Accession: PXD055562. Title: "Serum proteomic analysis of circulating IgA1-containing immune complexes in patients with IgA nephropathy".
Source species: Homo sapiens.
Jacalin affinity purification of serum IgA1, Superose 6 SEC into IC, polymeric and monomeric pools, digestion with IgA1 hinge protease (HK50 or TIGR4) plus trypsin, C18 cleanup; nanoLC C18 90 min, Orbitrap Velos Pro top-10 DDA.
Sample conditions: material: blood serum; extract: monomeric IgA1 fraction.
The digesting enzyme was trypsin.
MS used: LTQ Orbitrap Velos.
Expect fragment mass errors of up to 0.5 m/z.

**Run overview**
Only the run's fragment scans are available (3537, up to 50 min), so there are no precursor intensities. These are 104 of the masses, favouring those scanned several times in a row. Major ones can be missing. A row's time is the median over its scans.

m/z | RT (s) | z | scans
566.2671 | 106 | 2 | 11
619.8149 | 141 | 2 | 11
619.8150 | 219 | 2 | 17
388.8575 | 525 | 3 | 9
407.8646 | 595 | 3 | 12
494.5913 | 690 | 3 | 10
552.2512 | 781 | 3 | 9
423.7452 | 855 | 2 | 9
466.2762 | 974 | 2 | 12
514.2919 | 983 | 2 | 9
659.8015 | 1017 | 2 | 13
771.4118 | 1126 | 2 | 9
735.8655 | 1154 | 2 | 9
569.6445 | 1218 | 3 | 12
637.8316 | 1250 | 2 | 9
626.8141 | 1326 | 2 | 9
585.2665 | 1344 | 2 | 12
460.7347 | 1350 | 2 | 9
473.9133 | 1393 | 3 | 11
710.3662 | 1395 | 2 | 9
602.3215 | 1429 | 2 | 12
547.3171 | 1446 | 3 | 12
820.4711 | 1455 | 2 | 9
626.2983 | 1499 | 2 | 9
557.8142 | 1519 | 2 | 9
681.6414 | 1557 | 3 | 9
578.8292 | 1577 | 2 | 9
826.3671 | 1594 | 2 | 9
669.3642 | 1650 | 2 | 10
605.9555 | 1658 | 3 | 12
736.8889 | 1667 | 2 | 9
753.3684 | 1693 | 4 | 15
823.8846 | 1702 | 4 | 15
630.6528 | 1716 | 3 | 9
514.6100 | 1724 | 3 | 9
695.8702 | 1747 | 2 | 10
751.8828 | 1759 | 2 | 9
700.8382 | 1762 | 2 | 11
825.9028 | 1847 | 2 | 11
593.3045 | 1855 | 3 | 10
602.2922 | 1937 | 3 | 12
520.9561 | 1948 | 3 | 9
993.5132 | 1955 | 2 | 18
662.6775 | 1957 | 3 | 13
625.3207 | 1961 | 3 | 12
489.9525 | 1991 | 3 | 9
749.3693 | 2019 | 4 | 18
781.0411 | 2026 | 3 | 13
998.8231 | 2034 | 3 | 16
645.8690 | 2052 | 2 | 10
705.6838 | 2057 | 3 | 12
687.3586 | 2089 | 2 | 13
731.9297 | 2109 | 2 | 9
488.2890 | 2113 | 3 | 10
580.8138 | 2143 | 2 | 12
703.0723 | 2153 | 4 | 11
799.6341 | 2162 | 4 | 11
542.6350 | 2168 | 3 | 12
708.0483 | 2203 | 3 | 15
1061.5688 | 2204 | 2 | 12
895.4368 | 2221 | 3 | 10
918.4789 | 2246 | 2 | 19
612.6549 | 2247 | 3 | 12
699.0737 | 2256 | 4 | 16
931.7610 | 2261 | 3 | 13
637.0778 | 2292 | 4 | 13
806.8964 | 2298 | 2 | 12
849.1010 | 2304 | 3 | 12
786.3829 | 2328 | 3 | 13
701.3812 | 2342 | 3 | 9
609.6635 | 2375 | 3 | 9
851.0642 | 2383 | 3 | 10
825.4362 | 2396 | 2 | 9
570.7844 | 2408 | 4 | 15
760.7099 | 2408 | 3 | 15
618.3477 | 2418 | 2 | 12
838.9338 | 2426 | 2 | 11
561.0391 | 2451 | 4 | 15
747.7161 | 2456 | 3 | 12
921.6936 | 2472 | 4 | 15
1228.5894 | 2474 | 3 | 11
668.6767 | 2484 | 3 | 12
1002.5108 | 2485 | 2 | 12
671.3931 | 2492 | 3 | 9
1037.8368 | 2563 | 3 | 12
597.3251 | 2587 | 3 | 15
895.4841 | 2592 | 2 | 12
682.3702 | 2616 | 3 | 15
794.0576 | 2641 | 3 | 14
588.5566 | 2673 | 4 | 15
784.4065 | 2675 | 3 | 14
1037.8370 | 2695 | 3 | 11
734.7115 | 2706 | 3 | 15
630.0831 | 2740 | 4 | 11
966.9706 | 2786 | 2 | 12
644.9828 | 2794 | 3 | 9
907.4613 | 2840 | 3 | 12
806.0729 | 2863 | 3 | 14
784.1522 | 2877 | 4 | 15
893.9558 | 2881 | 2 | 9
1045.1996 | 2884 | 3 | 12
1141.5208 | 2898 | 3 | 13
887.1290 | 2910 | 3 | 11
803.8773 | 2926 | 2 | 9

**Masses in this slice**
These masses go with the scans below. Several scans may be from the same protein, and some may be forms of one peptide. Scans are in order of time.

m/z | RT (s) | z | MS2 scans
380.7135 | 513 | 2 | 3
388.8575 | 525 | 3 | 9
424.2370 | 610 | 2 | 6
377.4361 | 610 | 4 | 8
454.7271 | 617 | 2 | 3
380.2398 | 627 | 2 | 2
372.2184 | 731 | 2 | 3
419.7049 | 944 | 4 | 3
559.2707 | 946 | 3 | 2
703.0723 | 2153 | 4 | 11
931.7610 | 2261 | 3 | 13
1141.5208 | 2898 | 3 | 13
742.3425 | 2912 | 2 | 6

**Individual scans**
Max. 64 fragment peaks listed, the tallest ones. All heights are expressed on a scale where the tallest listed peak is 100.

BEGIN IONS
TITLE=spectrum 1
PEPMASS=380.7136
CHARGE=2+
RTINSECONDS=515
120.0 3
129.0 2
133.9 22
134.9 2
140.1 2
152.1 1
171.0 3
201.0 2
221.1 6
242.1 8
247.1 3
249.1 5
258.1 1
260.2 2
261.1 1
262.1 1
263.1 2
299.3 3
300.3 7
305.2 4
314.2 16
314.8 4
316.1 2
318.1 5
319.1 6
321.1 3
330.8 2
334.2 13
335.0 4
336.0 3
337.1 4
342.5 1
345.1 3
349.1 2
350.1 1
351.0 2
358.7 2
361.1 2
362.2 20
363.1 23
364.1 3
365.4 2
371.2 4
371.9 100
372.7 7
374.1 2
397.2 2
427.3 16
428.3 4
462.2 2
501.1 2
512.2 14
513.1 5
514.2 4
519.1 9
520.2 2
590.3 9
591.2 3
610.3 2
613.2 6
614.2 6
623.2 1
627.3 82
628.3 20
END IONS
Top hit: KLGQSLD
Estimated probability: 95%
Other contenders: none close
Source protein: Kininogen-1 (KNG1, P01042)
Fragment assignments: 371.9 -> parent-H2O^2, 627.3 -> b6, 133.9 -> y1, 628.3 -> b6+i, 427.3 -> b4, 314.2 -> b6^2, 334.2 -> y3, 519.1 -> y5, 242.1 -> b2, 614.2 -> y6-H2O, 428.3 -> b4+i, 299.3 -> b3, 247.1 -> y2, 501.1 -> y5-H2O, 520.2 -> y5+i

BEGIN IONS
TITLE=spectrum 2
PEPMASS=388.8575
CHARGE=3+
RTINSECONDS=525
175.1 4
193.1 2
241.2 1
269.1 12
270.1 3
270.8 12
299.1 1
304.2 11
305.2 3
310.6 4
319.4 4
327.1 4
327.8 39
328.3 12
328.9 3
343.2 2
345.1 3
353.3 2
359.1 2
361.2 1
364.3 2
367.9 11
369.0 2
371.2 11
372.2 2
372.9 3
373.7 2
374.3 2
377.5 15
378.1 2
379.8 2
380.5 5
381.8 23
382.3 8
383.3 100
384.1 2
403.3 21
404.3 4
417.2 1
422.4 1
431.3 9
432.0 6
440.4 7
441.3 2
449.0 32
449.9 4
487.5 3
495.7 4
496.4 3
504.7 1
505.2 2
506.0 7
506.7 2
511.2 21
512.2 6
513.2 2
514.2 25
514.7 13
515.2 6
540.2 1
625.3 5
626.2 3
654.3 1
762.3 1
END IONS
Top hit: HMLENHVER
Estimated probability: 99%
Other contenders: none close
Source protein: Inter-alpha-trypsin inhibitor heavy chain H1 (ITIH1, P19827)
Fragment assignments: 327.8 -> y5^2, 449.0 -> y7^2, 514.2 -> y8^2, 381.8 -> b6^2, 403.3 -> y3, 511.2 -> b4, 269.1 -> b2, 270.8 -> y4^2, 304.2 -> y2, 431.3 -> b7^2, 382.3 -> b3, 512.2 -> b4+i, 625.3 -> b5, 404.3 -> y3+i, 495.7 -> b8^2, 175.1 -> y1, 626.2 -> b5+i, 762.3 -> b6

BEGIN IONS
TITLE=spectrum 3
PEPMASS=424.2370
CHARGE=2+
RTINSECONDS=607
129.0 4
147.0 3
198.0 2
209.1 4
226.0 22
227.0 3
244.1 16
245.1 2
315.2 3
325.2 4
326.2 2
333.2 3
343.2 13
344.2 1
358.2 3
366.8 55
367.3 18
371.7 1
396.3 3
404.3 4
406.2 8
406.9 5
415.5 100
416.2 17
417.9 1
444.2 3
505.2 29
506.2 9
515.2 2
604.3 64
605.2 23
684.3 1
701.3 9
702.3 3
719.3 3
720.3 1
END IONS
Top hit: DKVTAWK
Estimated probability: 90%
Other contenders: none close
Source protein: Inter-alpha-trypsin inhibitor heavy chain H1 (ITIH1, P19827)
Fragment assignments: 415.5 -> parent-H2O^2, 604.3 -> y5, 366.8 -> y6^2, 505.2 -> y4, 605.2 -> y5+i, 226.0 -> b2-H2O, 244.1 -> b2, 343.2 -> b3, 701.3 -> b6, 506.2 -> y4+i, 129.0 -> y1-H2O, 325.2 -> b3-H2O, 404.3 -> y3, 444.2 -> b4, 702.3 -> b6+i, 333.2 -> y2, 147.0 -> y1, 515.2 -> b5, 684.3 -> b6-NH3

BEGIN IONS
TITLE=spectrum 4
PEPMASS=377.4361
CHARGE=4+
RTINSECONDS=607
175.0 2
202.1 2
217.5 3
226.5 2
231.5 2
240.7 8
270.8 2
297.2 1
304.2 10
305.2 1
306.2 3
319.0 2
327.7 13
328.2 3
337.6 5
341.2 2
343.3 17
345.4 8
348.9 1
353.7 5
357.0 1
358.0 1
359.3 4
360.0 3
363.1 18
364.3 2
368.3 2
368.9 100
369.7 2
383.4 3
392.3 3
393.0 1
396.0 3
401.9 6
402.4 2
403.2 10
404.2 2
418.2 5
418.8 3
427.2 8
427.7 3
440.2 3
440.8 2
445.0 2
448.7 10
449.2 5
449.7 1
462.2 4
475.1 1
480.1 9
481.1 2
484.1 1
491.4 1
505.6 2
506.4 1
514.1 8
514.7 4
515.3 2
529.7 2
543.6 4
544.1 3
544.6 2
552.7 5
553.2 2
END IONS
Compared with scan 2, this peptide measures about 342.16 Da heavier. Shared peaks include that scan's y2, y3, y5^2 and y7^2.
Top hit: ERGHMLENHVER
Estimated probability: 99%
Other contenders: none close
Source protein: Inter-alpha-trypsin inhibitor heavy chain H1 (ITIH1, P19827)
Fragment assignments: 368.9 -> b9^3, 363.1 -> b6^2 or b9-H2O^3, 343.3 -> b3 or y8^3, 327.7 -> y5^2, 304.2 -> y2, 403.2 -> y3, 448.7 -> y7^2, 480.1 -> b4, 427.2 -> b7^2, 404.2 -> y3+i, 481.1 -> b4+i

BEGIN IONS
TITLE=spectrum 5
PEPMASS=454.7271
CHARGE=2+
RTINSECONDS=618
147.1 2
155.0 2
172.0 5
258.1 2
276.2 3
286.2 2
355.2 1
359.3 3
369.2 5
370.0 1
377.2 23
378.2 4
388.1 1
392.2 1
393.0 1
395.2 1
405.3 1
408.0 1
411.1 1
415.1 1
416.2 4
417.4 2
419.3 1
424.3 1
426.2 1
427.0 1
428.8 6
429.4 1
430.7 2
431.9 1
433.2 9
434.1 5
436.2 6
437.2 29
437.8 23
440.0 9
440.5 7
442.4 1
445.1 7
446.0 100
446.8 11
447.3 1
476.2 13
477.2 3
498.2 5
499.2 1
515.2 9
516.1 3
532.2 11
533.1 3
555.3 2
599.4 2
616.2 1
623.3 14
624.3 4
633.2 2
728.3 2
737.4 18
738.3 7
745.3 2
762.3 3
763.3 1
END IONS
Top hit: GNNFVTEK
Estimated probability: 99%
Other contenders: none close
Source protein: Protein AMBP (AMBP, P02760)
Fragment assignments: 446.0 -> parent-H2O^2, 377.2 -> y3, 737.4 -> y6, 623.3 -> y5, 476.2 -> y4, 532.2 -> b5, 433.2 -> b4, 515.2 -> b5-NH3, 738.3 -> y6+i, 172.0 -> b2, 369.2 -> y6^2, 378.2 -> y3+i, 624.3 -> y5+i, 416.2 -> b4-NH3, 762.3 -> b7, 276.2 -> y2, 516.1 -> b5-NH3+i, 477.2 -> y4+i, 533.1 -> b5+i, 286.2 -> b3, 745.3 -> b7-NH3, 763.3 -> b7+i

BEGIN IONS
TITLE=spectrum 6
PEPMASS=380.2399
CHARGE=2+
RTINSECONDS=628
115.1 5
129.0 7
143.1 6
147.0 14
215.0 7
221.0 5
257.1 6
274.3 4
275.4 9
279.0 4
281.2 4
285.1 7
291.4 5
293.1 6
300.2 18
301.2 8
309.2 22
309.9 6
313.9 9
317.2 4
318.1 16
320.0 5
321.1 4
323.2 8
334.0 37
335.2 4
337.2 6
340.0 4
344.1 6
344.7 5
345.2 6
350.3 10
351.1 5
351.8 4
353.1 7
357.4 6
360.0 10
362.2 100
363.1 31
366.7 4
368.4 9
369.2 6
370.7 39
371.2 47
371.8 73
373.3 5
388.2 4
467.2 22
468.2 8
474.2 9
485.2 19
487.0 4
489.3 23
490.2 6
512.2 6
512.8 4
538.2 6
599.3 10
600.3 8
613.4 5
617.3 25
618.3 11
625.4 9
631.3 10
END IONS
Top hit: AAQTIKK
Estimated probability: 99%
Other contenders: none close
Source protein: Inter-alpha-trypsin inhibitor heavy chain H1 (ITIH1, P19827)
Fragment assignments: 371.2 -> parent-H2O^2, 617.3 -> y5, 489.3 -> y4, 467.2 -> b5-H2O, 309.2 -> y5^2, 485.2 -> b5, 147.0 -> y1, 618.3 -> y5+i, 599.3 -> y5-H2O, 468.2 -> b5-H2O+i, 129.0 -> y1-H2O, 143.1 -> b2, 257.1 -> y2-H2O, 490.2 -> y4+i, 613.4 -> b6, 115.1 -> a2, 388.2 -> y3

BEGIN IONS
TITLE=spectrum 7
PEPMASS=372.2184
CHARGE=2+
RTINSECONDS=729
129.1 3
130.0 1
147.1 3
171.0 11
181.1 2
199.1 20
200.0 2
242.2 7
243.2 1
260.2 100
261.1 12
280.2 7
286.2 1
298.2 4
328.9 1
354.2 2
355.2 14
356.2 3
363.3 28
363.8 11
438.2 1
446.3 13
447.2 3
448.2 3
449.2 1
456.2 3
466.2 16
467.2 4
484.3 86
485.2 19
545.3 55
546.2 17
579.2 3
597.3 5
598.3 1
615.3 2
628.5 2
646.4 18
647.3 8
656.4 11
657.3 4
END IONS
Top hit: PTVGELK
Estimated probability: 99%
Other contenders: none close
Source protein: Inter-alpha-trypsin inhibitor heavy chain H2 (ITIH2, P19823)
Fragment assignments: 260.2 -> y2, 484.3 -> b5, 545.3 -> y5, 363.3 -> parent-H2O^2, 199.1 -> b2, 485.2 -> b5+i, 646.4 -> y6, 546.2 -> y5+i, 466.2 -> b5-H2O, 355.2 -> b4, 446.3 -> y4, 171.0 -> a2, 647.3 -> y6+i, 280.2 -> b3-H2O, 242.2 -> y2-H2O, 597.3 -> b6, 467.2 -> b5-H2O+i, 298.2 -> b3, 579.2 -> b6-H2O, 129.1 -> y1-H2O, 447.2 -> y4+i, 456.2 -> a5, 147.1 -> y1, 356.2 -> b4+i, 181.1 -> b2-H2O, 598.3 -> b6+i

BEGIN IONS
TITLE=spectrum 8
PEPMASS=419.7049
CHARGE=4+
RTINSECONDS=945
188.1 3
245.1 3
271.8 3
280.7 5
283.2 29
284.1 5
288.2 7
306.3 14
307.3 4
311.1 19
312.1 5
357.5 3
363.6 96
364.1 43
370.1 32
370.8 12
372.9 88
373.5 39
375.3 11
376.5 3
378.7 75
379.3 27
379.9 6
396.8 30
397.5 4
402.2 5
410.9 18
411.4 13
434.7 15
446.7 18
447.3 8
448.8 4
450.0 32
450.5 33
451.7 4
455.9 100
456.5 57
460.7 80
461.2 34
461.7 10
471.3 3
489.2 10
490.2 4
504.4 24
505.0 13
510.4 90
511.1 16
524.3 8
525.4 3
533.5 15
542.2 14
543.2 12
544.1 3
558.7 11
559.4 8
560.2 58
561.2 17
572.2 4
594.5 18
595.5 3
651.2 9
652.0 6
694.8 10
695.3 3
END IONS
Top hit: FYYHGDHPVANSLR
Estimated probability: 99%
Other contenders: none close
Source protein: Complement C4-B (C4B, P0C0L5) (or a close relative)
Fragment assignments: 455.9 -> y12^3, 510.4 -> y13^3, 372.9 -> b9^3, 460.7 -> b7^2, 378.7 -> y7^2, 560.2 -> y5, 396.8 -> b10^3, 283.2 -> a2, 311.1 -> b2, 594.5 -> b10^2, 561.2 -> y5+i, 434.7 -> b11^3, 533.5 -> y10^2, 306.3 -> b4^2, 505.0 -> y9^2, 375.3 -> y3, 558.7 -> b9^2, 489.2 -> y4, 694.8 -> b12^2, 651.2 -> b11^2, 447.3 -> y8^2, 288.2 -> y2, 490.2 -> y4+i, 376.5 -> y3+i, 471.3 -> y4-H2O

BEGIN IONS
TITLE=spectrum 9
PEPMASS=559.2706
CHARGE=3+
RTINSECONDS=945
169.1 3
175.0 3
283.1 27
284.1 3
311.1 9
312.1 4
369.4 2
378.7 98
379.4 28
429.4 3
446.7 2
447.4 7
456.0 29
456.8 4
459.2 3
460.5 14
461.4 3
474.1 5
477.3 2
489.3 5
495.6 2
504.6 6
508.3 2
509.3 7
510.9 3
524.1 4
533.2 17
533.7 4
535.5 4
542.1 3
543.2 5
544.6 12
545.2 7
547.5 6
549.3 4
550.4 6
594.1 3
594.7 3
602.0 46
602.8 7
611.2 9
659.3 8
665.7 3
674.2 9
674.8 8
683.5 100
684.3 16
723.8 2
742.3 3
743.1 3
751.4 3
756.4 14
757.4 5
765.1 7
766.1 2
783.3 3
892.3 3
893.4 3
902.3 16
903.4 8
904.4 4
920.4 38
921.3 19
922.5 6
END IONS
The same neutral mass as scan 8, in a different charge state and at about the same time. The peaks in common include scan 8's b2, b7^2, y4, y7^2 and y10^2.
Top hit: FYYHGDHPVANSLR
Estimated probability: 99%
Other contenders: none close
Source protein: Complement C4-B (C4B, P0C0L5) (or a close relative)
Fragment assignments: 683.5 -> y12^2, 378.7 -> y7^2, 602.0 -> y11^2, 920.4 -> b7, 456.0 -> y12^3 or b3-H2O, 283.1 -> a2, 921.3 -> b7+i, 533.2 -> y10^2, 902.3 -> b7-H2O, 756.4 -> y7, 460.5 -> b7^2, 674.2 -> y12-H2O^2, 311.1 -> b2, 611.2 -> b4, 659.3 -> y6, 903.4 -> b7-H2O+i, 509.3 -> b8^2, 489.3 -> y4, 474.1 -> b3, 757.4 -> y7+i, 783.3 -> b6, 751.4 -> b13^2, 175.0 -> y1

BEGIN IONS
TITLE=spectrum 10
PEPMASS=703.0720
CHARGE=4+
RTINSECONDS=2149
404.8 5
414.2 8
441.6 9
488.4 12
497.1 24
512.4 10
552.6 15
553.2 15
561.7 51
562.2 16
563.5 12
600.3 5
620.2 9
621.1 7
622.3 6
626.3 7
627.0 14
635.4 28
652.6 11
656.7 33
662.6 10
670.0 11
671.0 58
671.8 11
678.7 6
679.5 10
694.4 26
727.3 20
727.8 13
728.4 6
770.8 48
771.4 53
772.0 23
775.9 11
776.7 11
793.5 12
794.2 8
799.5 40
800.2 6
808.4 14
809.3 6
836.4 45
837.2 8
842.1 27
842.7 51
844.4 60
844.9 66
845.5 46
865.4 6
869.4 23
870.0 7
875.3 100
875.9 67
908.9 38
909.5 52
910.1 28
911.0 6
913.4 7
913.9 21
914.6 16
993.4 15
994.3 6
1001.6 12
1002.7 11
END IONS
Top hit: ADVQAHGEGQEFSITCLVDEEEM[Oxidation]KK
Estimated probability: 99%
Other contenders: none close
Source protein: Inter-alpha-trypsin inhibitor heavy chain H1 (ITIH1, P19827)
Fragment assignments: 875.3 -> y23^3, 844.4 -> y14^2, 671.0 -> y11^2, 561.7 -> b11^2, 770.8 -> y13^2, 799.5 -> y21^3, 908.9 -> y15^2, 635.4 -> b12^2, 727.3 -> y12^2, 993.4 -> b10, 808.4 -> b8, 1001.6 -> y17^2, 775.9 -> y20^3, 512.4 -> y8^2, 414.2 -> b4, 626.3 -> b12-H2O^2, 994.3 -> b10+i, 865.4 -> b9, 678.7 -> b13^2, 404.8 -> b8^2

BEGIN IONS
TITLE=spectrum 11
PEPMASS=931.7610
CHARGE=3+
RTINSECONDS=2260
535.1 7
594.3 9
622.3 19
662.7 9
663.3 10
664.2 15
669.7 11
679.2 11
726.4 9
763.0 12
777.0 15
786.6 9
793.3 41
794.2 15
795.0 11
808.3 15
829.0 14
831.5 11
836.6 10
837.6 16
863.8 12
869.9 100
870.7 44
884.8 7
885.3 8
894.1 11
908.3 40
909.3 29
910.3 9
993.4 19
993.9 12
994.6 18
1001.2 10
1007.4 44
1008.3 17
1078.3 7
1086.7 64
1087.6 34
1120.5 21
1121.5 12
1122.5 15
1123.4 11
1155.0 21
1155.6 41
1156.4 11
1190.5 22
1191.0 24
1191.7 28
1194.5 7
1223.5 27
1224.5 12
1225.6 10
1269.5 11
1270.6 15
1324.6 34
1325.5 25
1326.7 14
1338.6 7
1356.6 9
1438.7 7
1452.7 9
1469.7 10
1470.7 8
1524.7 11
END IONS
Compared with scan 10, this peptide measures about 16.00 Da lighter. Recurring here: scan 10's b8. Shifted by that mass, divided by the ion's charge: scan 10's y13^2 to 763.0, y17^2 to 993.9, y23^3 to 869.9.
Top hit: ADVQAHGEGQEFSITCLVDEEEMKK
Estimated probability: 99%
Other contenders: none close
Source protein: Inter-alpha-trypsin inhibitor heavy chain H1 (ITIH1, P19827)
Fragment assignments: 869.9 -> y23^3, 1086.7 -> y19^2, 1007.4 -> y8, 793.3 -> y6, 908.3 -> y7, 1324.6 -> y11, 909.3 -> y7+i, 1223.5 -> y10, 1325.5 -> y11+i, 1191.0 -> y21^2, 1155.0 -> y20^2, 1120.5 -> y9, 622.3 -> b6, 1008.3 -> y8+i, 837.6 -> b16^2, 1122.5 -> b11, 777.0 -> b15-H2O^2, 808.3 -> b8, 664.2 -> y5, 794.2 -> y6+i, 993.9 -> y17^2, 1224.5 -> y10+i, 763.0 -> y13^2, 1121.5 -> y9+i, 1123.4 -> b11+i, 679.2 -> b7, 1269.5 -> b12, 894.1 -> b17^2, 1524.7 -> y13, 1001.2 -> b19^2, 1469.7 -> b14, 726.4 -> b14-H2O^2, 1356.6 -> b13, 662.7 -> y17^3 or y11^2, 1470.7 -> b14+i, 1338.6 -> b13-H2O, 884.8 -> b17-H2O^2, 1194.5 -> b22^2, 535.1 -> y4

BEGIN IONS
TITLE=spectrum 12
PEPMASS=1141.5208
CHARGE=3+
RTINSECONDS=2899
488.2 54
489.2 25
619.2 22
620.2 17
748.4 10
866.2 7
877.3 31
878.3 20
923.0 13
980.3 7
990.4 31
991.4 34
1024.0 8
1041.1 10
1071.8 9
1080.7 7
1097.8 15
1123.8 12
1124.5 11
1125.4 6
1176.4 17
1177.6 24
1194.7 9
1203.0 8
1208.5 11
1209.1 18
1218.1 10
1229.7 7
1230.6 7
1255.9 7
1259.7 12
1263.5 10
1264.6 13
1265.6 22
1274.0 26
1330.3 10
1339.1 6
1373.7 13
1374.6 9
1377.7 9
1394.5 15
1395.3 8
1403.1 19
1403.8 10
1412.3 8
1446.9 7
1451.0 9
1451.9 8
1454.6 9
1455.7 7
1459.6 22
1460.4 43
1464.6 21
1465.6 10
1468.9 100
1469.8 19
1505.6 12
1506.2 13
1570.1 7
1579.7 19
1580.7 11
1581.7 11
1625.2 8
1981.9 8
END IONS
Top hit: GLDGATYDLEGHPQYLLDSNSWIEEMPSER
Estimated probability: 99%
Other contenders: none close
Source protein: Complement C4-B (C4B, P0C0L5) (or a close relative)
Fragment assignments: 488.2 -> y4, 990.4 -> y8, 877.3 -> y7, 1274.0 -> b23^2, 619.2 -> y5, 1459.6 -> b26-NH3^2 or b26-H2O^2, 1464.6 -> y12, 878.3 -> y7+i, 1403.1 -> b25^2, 1579.7 -> y13, 1176.4 -> y9, 1097.8 -> y18^2, 1264.6 -> b23-H2O^2, 1505.6 -> y25^2, 1123.8 -> b21^2, 1580.7 -> y13+i, 1263.5 -> y10, 748.4 -> y6, 1465.6 -> y12+i, 1377.7 -> y11, 1454.6 -> b14 or y24^2, 1194.7 -> y20^2, 980.3 -> b18^2, 1080.7 -> b20^2, 1229.7 -> b12, 866.2 -> b16^2

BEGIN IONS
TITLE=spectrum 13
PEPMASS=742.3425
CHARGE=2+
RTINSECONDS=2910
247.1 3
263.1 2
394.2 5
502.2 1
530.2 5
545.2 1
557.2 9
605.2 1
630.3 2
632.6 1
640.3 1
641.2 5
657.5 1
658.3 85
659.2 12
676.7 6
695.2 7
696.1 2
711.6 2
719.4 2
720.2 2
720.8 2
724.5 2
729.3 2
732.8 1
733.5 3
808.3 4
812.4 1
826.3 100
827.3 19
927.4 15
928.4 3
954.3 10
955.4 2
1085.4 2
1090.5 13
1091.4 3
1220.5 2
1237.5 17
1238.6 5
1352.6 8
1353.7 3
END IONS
Top hit: ILGDMQPGDYFDL
Estimated probability: 99%
Other contenders: none close
Source protein: Inter-alpha-trypsin inhibitor heavy chain H1 (ITIH1, P19827)
Fragment assignments: 826.3 -> y7, 658.3 -> b6, 827.3 -> y7+i, 1237.5 -> b11, 927.4 -> b9, 1090.5 -> b10, 659.2 -> b6+i, 954.3 -> y8, 557.2 -> y4, 530.2 -> b5, 1238.6 -> b11+i, 394.2 -> y3, 641.2 -> b6-NH3, 808.3 -> y7-H2O, 1091.4 -> b10+i, 247.1 -> y2, 733.5 -> parent-H2O^2, 928.4 -> b9+i, 1085.4 -> y9, 955.4 -> y8+i, 1220.5 -> b11-NH3, 640.3 -> b6-H2O, 812.4 -> b8

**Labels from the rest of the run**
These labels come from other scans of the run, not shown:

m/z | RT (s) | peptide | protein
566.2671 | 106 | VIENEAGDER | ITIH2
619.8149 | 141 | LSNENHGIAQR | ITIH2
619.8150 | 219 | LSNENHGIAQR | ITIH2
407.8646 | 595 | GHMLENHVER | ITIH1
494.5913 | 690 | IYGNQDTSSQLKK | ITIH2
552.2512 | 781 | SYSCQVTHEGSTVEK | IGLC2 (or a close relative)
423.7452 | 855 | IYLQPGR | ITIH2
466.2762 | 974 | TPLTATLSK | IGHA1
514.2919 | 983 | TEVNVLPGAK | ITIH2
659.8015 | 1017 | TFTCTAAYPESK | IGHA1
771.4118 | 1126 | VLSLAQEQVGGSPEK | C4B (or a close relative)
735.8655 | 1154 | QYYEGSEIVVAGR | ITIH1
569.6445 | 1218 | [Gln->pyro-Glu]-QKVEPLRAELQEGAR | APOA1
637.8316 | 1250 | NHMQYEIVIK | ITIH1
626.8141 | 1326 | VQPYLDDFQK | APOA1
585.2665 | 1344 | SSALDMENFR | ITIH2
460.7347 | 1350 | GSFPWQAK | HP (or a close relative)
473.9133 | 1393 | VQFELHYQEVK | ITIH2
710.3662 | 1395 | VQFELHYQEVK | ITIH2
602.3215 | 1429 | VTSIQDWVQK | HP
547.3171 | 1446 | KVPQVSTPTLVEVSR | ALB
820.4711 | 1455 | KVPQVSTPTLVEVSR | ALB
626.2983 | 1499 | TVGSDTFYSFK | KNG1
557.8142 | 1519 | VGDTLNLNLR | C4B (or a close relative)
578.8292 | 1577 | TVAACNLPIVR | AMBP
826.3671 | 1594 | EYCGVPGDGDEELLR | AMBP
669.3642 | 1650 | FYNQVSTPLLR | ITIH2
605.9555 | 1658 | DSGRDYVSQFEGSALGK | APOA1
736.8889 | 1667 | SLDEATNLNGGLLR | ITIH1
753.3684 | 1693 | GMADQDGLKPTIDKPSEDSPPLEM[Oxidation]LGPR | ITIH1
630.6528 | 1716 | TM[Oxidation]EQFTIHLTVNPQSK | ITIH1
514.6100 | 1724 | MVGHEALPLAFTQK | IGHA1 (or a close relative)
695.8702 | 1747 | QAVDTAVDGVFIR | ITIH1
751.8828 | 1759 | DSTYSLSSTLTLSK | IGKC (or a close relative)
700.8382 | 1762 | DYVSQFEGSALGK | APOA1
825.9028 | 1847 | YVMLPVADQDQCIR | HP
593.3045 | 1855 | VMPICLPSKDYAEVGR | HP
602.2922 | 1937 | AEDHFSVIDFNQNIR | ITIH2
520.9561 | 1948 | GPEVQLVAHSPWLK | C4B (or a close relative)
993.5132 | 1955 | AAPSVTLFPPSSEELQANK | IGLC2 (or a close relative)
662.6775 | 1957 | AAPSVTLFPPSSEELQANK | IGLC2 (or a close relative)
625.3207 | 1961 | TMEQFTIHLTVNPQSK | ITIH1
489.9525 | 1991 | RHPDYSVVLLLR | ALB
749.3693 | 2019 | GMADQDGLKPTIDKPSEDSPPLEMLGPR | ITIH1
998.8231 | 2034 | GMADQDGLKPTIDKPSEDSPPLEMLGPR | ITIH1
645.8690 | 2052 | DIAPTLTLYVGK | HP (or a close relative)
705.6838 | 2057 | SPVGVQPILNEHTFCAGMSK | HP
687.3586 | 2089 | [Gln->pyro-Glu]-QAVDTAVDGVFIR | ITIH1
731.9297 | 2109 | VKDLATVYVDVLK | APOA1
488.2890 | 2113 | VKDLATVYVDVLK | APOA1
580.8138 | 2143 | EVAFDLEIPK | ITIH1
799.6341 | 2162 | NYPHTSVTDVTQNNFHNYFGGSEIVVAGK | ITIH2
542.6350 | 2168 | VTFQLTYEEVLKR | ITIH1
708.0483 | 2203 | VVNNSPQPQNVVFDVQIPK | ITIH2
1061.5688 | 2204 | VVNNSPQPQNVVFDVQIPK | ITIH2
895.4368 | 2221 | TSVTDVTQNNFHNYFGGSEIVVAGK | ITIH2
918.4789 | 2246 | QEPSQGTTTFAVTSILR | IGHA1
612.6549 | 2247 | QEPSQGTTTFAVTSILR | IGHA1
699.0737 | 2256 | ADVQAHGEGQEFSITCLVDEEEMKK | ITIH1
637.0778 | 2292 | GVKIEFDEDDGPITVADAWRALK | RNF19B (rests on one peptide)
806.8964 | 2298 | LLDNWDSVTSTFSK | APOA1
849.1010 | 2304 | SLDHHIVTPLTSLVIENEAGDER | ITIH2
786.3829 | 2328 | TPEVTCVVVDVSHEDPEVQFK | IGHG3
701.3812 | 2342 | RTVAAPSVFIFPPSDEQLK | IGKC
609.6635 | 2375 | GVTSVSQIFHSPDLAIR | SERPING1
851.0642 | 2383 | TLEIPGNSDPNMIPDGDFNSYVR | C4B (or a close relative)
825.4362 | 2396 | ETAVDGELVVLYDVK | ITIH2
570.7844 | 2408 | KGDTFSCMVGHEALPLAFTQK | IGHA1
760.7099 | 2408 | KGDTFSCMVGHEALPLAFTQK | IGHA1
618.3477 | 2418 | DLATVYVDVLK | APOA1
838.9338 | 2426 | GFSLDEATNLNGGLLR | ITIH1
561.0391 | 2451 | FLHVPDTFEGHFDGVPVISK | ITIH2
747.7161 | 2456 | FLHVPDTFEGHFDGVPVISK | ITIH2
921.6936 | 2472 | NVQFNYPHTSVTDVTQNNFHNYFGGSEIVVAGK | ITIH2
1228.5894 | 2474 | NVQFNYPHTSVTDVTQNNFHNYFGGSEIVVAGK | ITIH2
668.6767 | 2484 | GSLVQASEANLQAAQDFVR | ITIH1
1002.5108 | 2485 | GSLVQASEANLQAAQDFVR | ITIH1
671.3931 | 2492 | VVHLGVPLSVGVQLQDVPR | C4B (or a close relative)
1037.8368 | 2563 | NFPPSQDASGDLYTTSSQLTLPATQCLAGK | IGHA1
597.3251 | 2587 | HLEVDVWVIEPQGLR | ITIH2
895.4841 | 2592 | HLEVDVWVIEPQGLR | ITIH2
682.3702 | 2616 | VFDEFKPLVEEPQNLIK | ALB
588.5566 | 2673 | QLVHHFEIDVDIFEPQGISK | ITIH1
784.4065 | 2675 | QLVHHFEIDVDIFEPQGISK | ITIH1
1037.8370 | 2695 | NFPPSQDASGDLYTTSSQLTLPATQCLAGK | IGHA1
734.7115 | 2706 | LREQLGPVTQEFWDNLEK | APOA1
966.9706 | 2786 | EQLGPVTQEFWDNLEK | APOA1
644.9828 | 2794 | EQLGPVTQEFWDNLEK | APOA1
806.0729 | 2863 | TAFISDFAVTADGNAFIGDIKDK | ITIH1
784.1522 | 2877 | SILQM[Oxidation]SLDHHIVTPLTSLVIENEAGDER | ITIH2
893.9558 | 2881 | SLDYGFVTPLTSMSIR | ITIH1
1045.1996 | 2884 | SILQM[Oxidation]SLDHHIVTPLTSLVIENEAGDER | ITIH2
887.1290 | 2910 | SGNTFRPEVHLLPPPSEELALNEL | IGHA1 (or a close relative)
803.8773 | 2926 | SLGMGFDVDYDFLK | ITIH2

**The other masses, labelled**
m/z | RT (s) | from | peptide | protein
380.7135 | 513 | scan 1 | KLGQSLD | KNG1
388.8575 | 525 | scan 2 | HMLENHVER | ITIH1
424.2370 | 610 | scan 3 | DKVTAWK | ITIH1
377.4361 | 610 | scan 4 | ERGHMLENHVER | ITIH1
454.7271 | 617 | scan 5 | GNNFVTEK | AMBP
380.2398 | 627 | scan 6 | AAQTIKK | ITIH1
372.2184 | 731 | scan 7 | PTVGELK | ITIH2
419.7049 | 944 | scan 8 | FYYHGDHPVANSLR | C4B (or a close relative)
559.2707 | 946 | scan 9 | FYYHGDHPVANSLR | C4B (or a close relative)
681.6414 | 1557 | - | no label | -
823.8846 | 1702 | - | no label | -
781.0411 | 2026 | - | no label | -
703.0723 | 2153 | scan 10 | ADVQAHGEGQEFSITCLVDEEEM[Oxidation]KK | ITIH1
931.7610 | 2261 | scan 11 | ADVQAHGEGQEFSITCLVDEEEMKK | ITIH1
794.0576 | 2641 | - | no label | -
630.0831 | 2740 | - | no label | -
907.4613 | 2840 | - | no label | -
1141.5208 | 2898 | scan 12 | GLDGATYDLEGHPQYLLDSNSWIEEMPSER | C4B (or a close relative)
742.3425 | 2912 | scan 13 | ILGDMQPGDYFDL | ITIH1

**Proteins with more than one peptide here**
- Scans 2, 3, 4, 6, 10, 11 and 13: 6 peptides of Inter-alpha-trypsin inhibitor heavy chain H1 (ITIH1, P19827). These scans cover residues 115-121, 217-223, 318-330, 525-549 and 553-564 of its 911 residues.
- Scans 8, 9 and 12: 2 peptides of Complement C4-B (C4B, P0C0L5). These scans cover residues 546-559 and 1687-1716 of its 1744 residues. Each could also come from a close relative.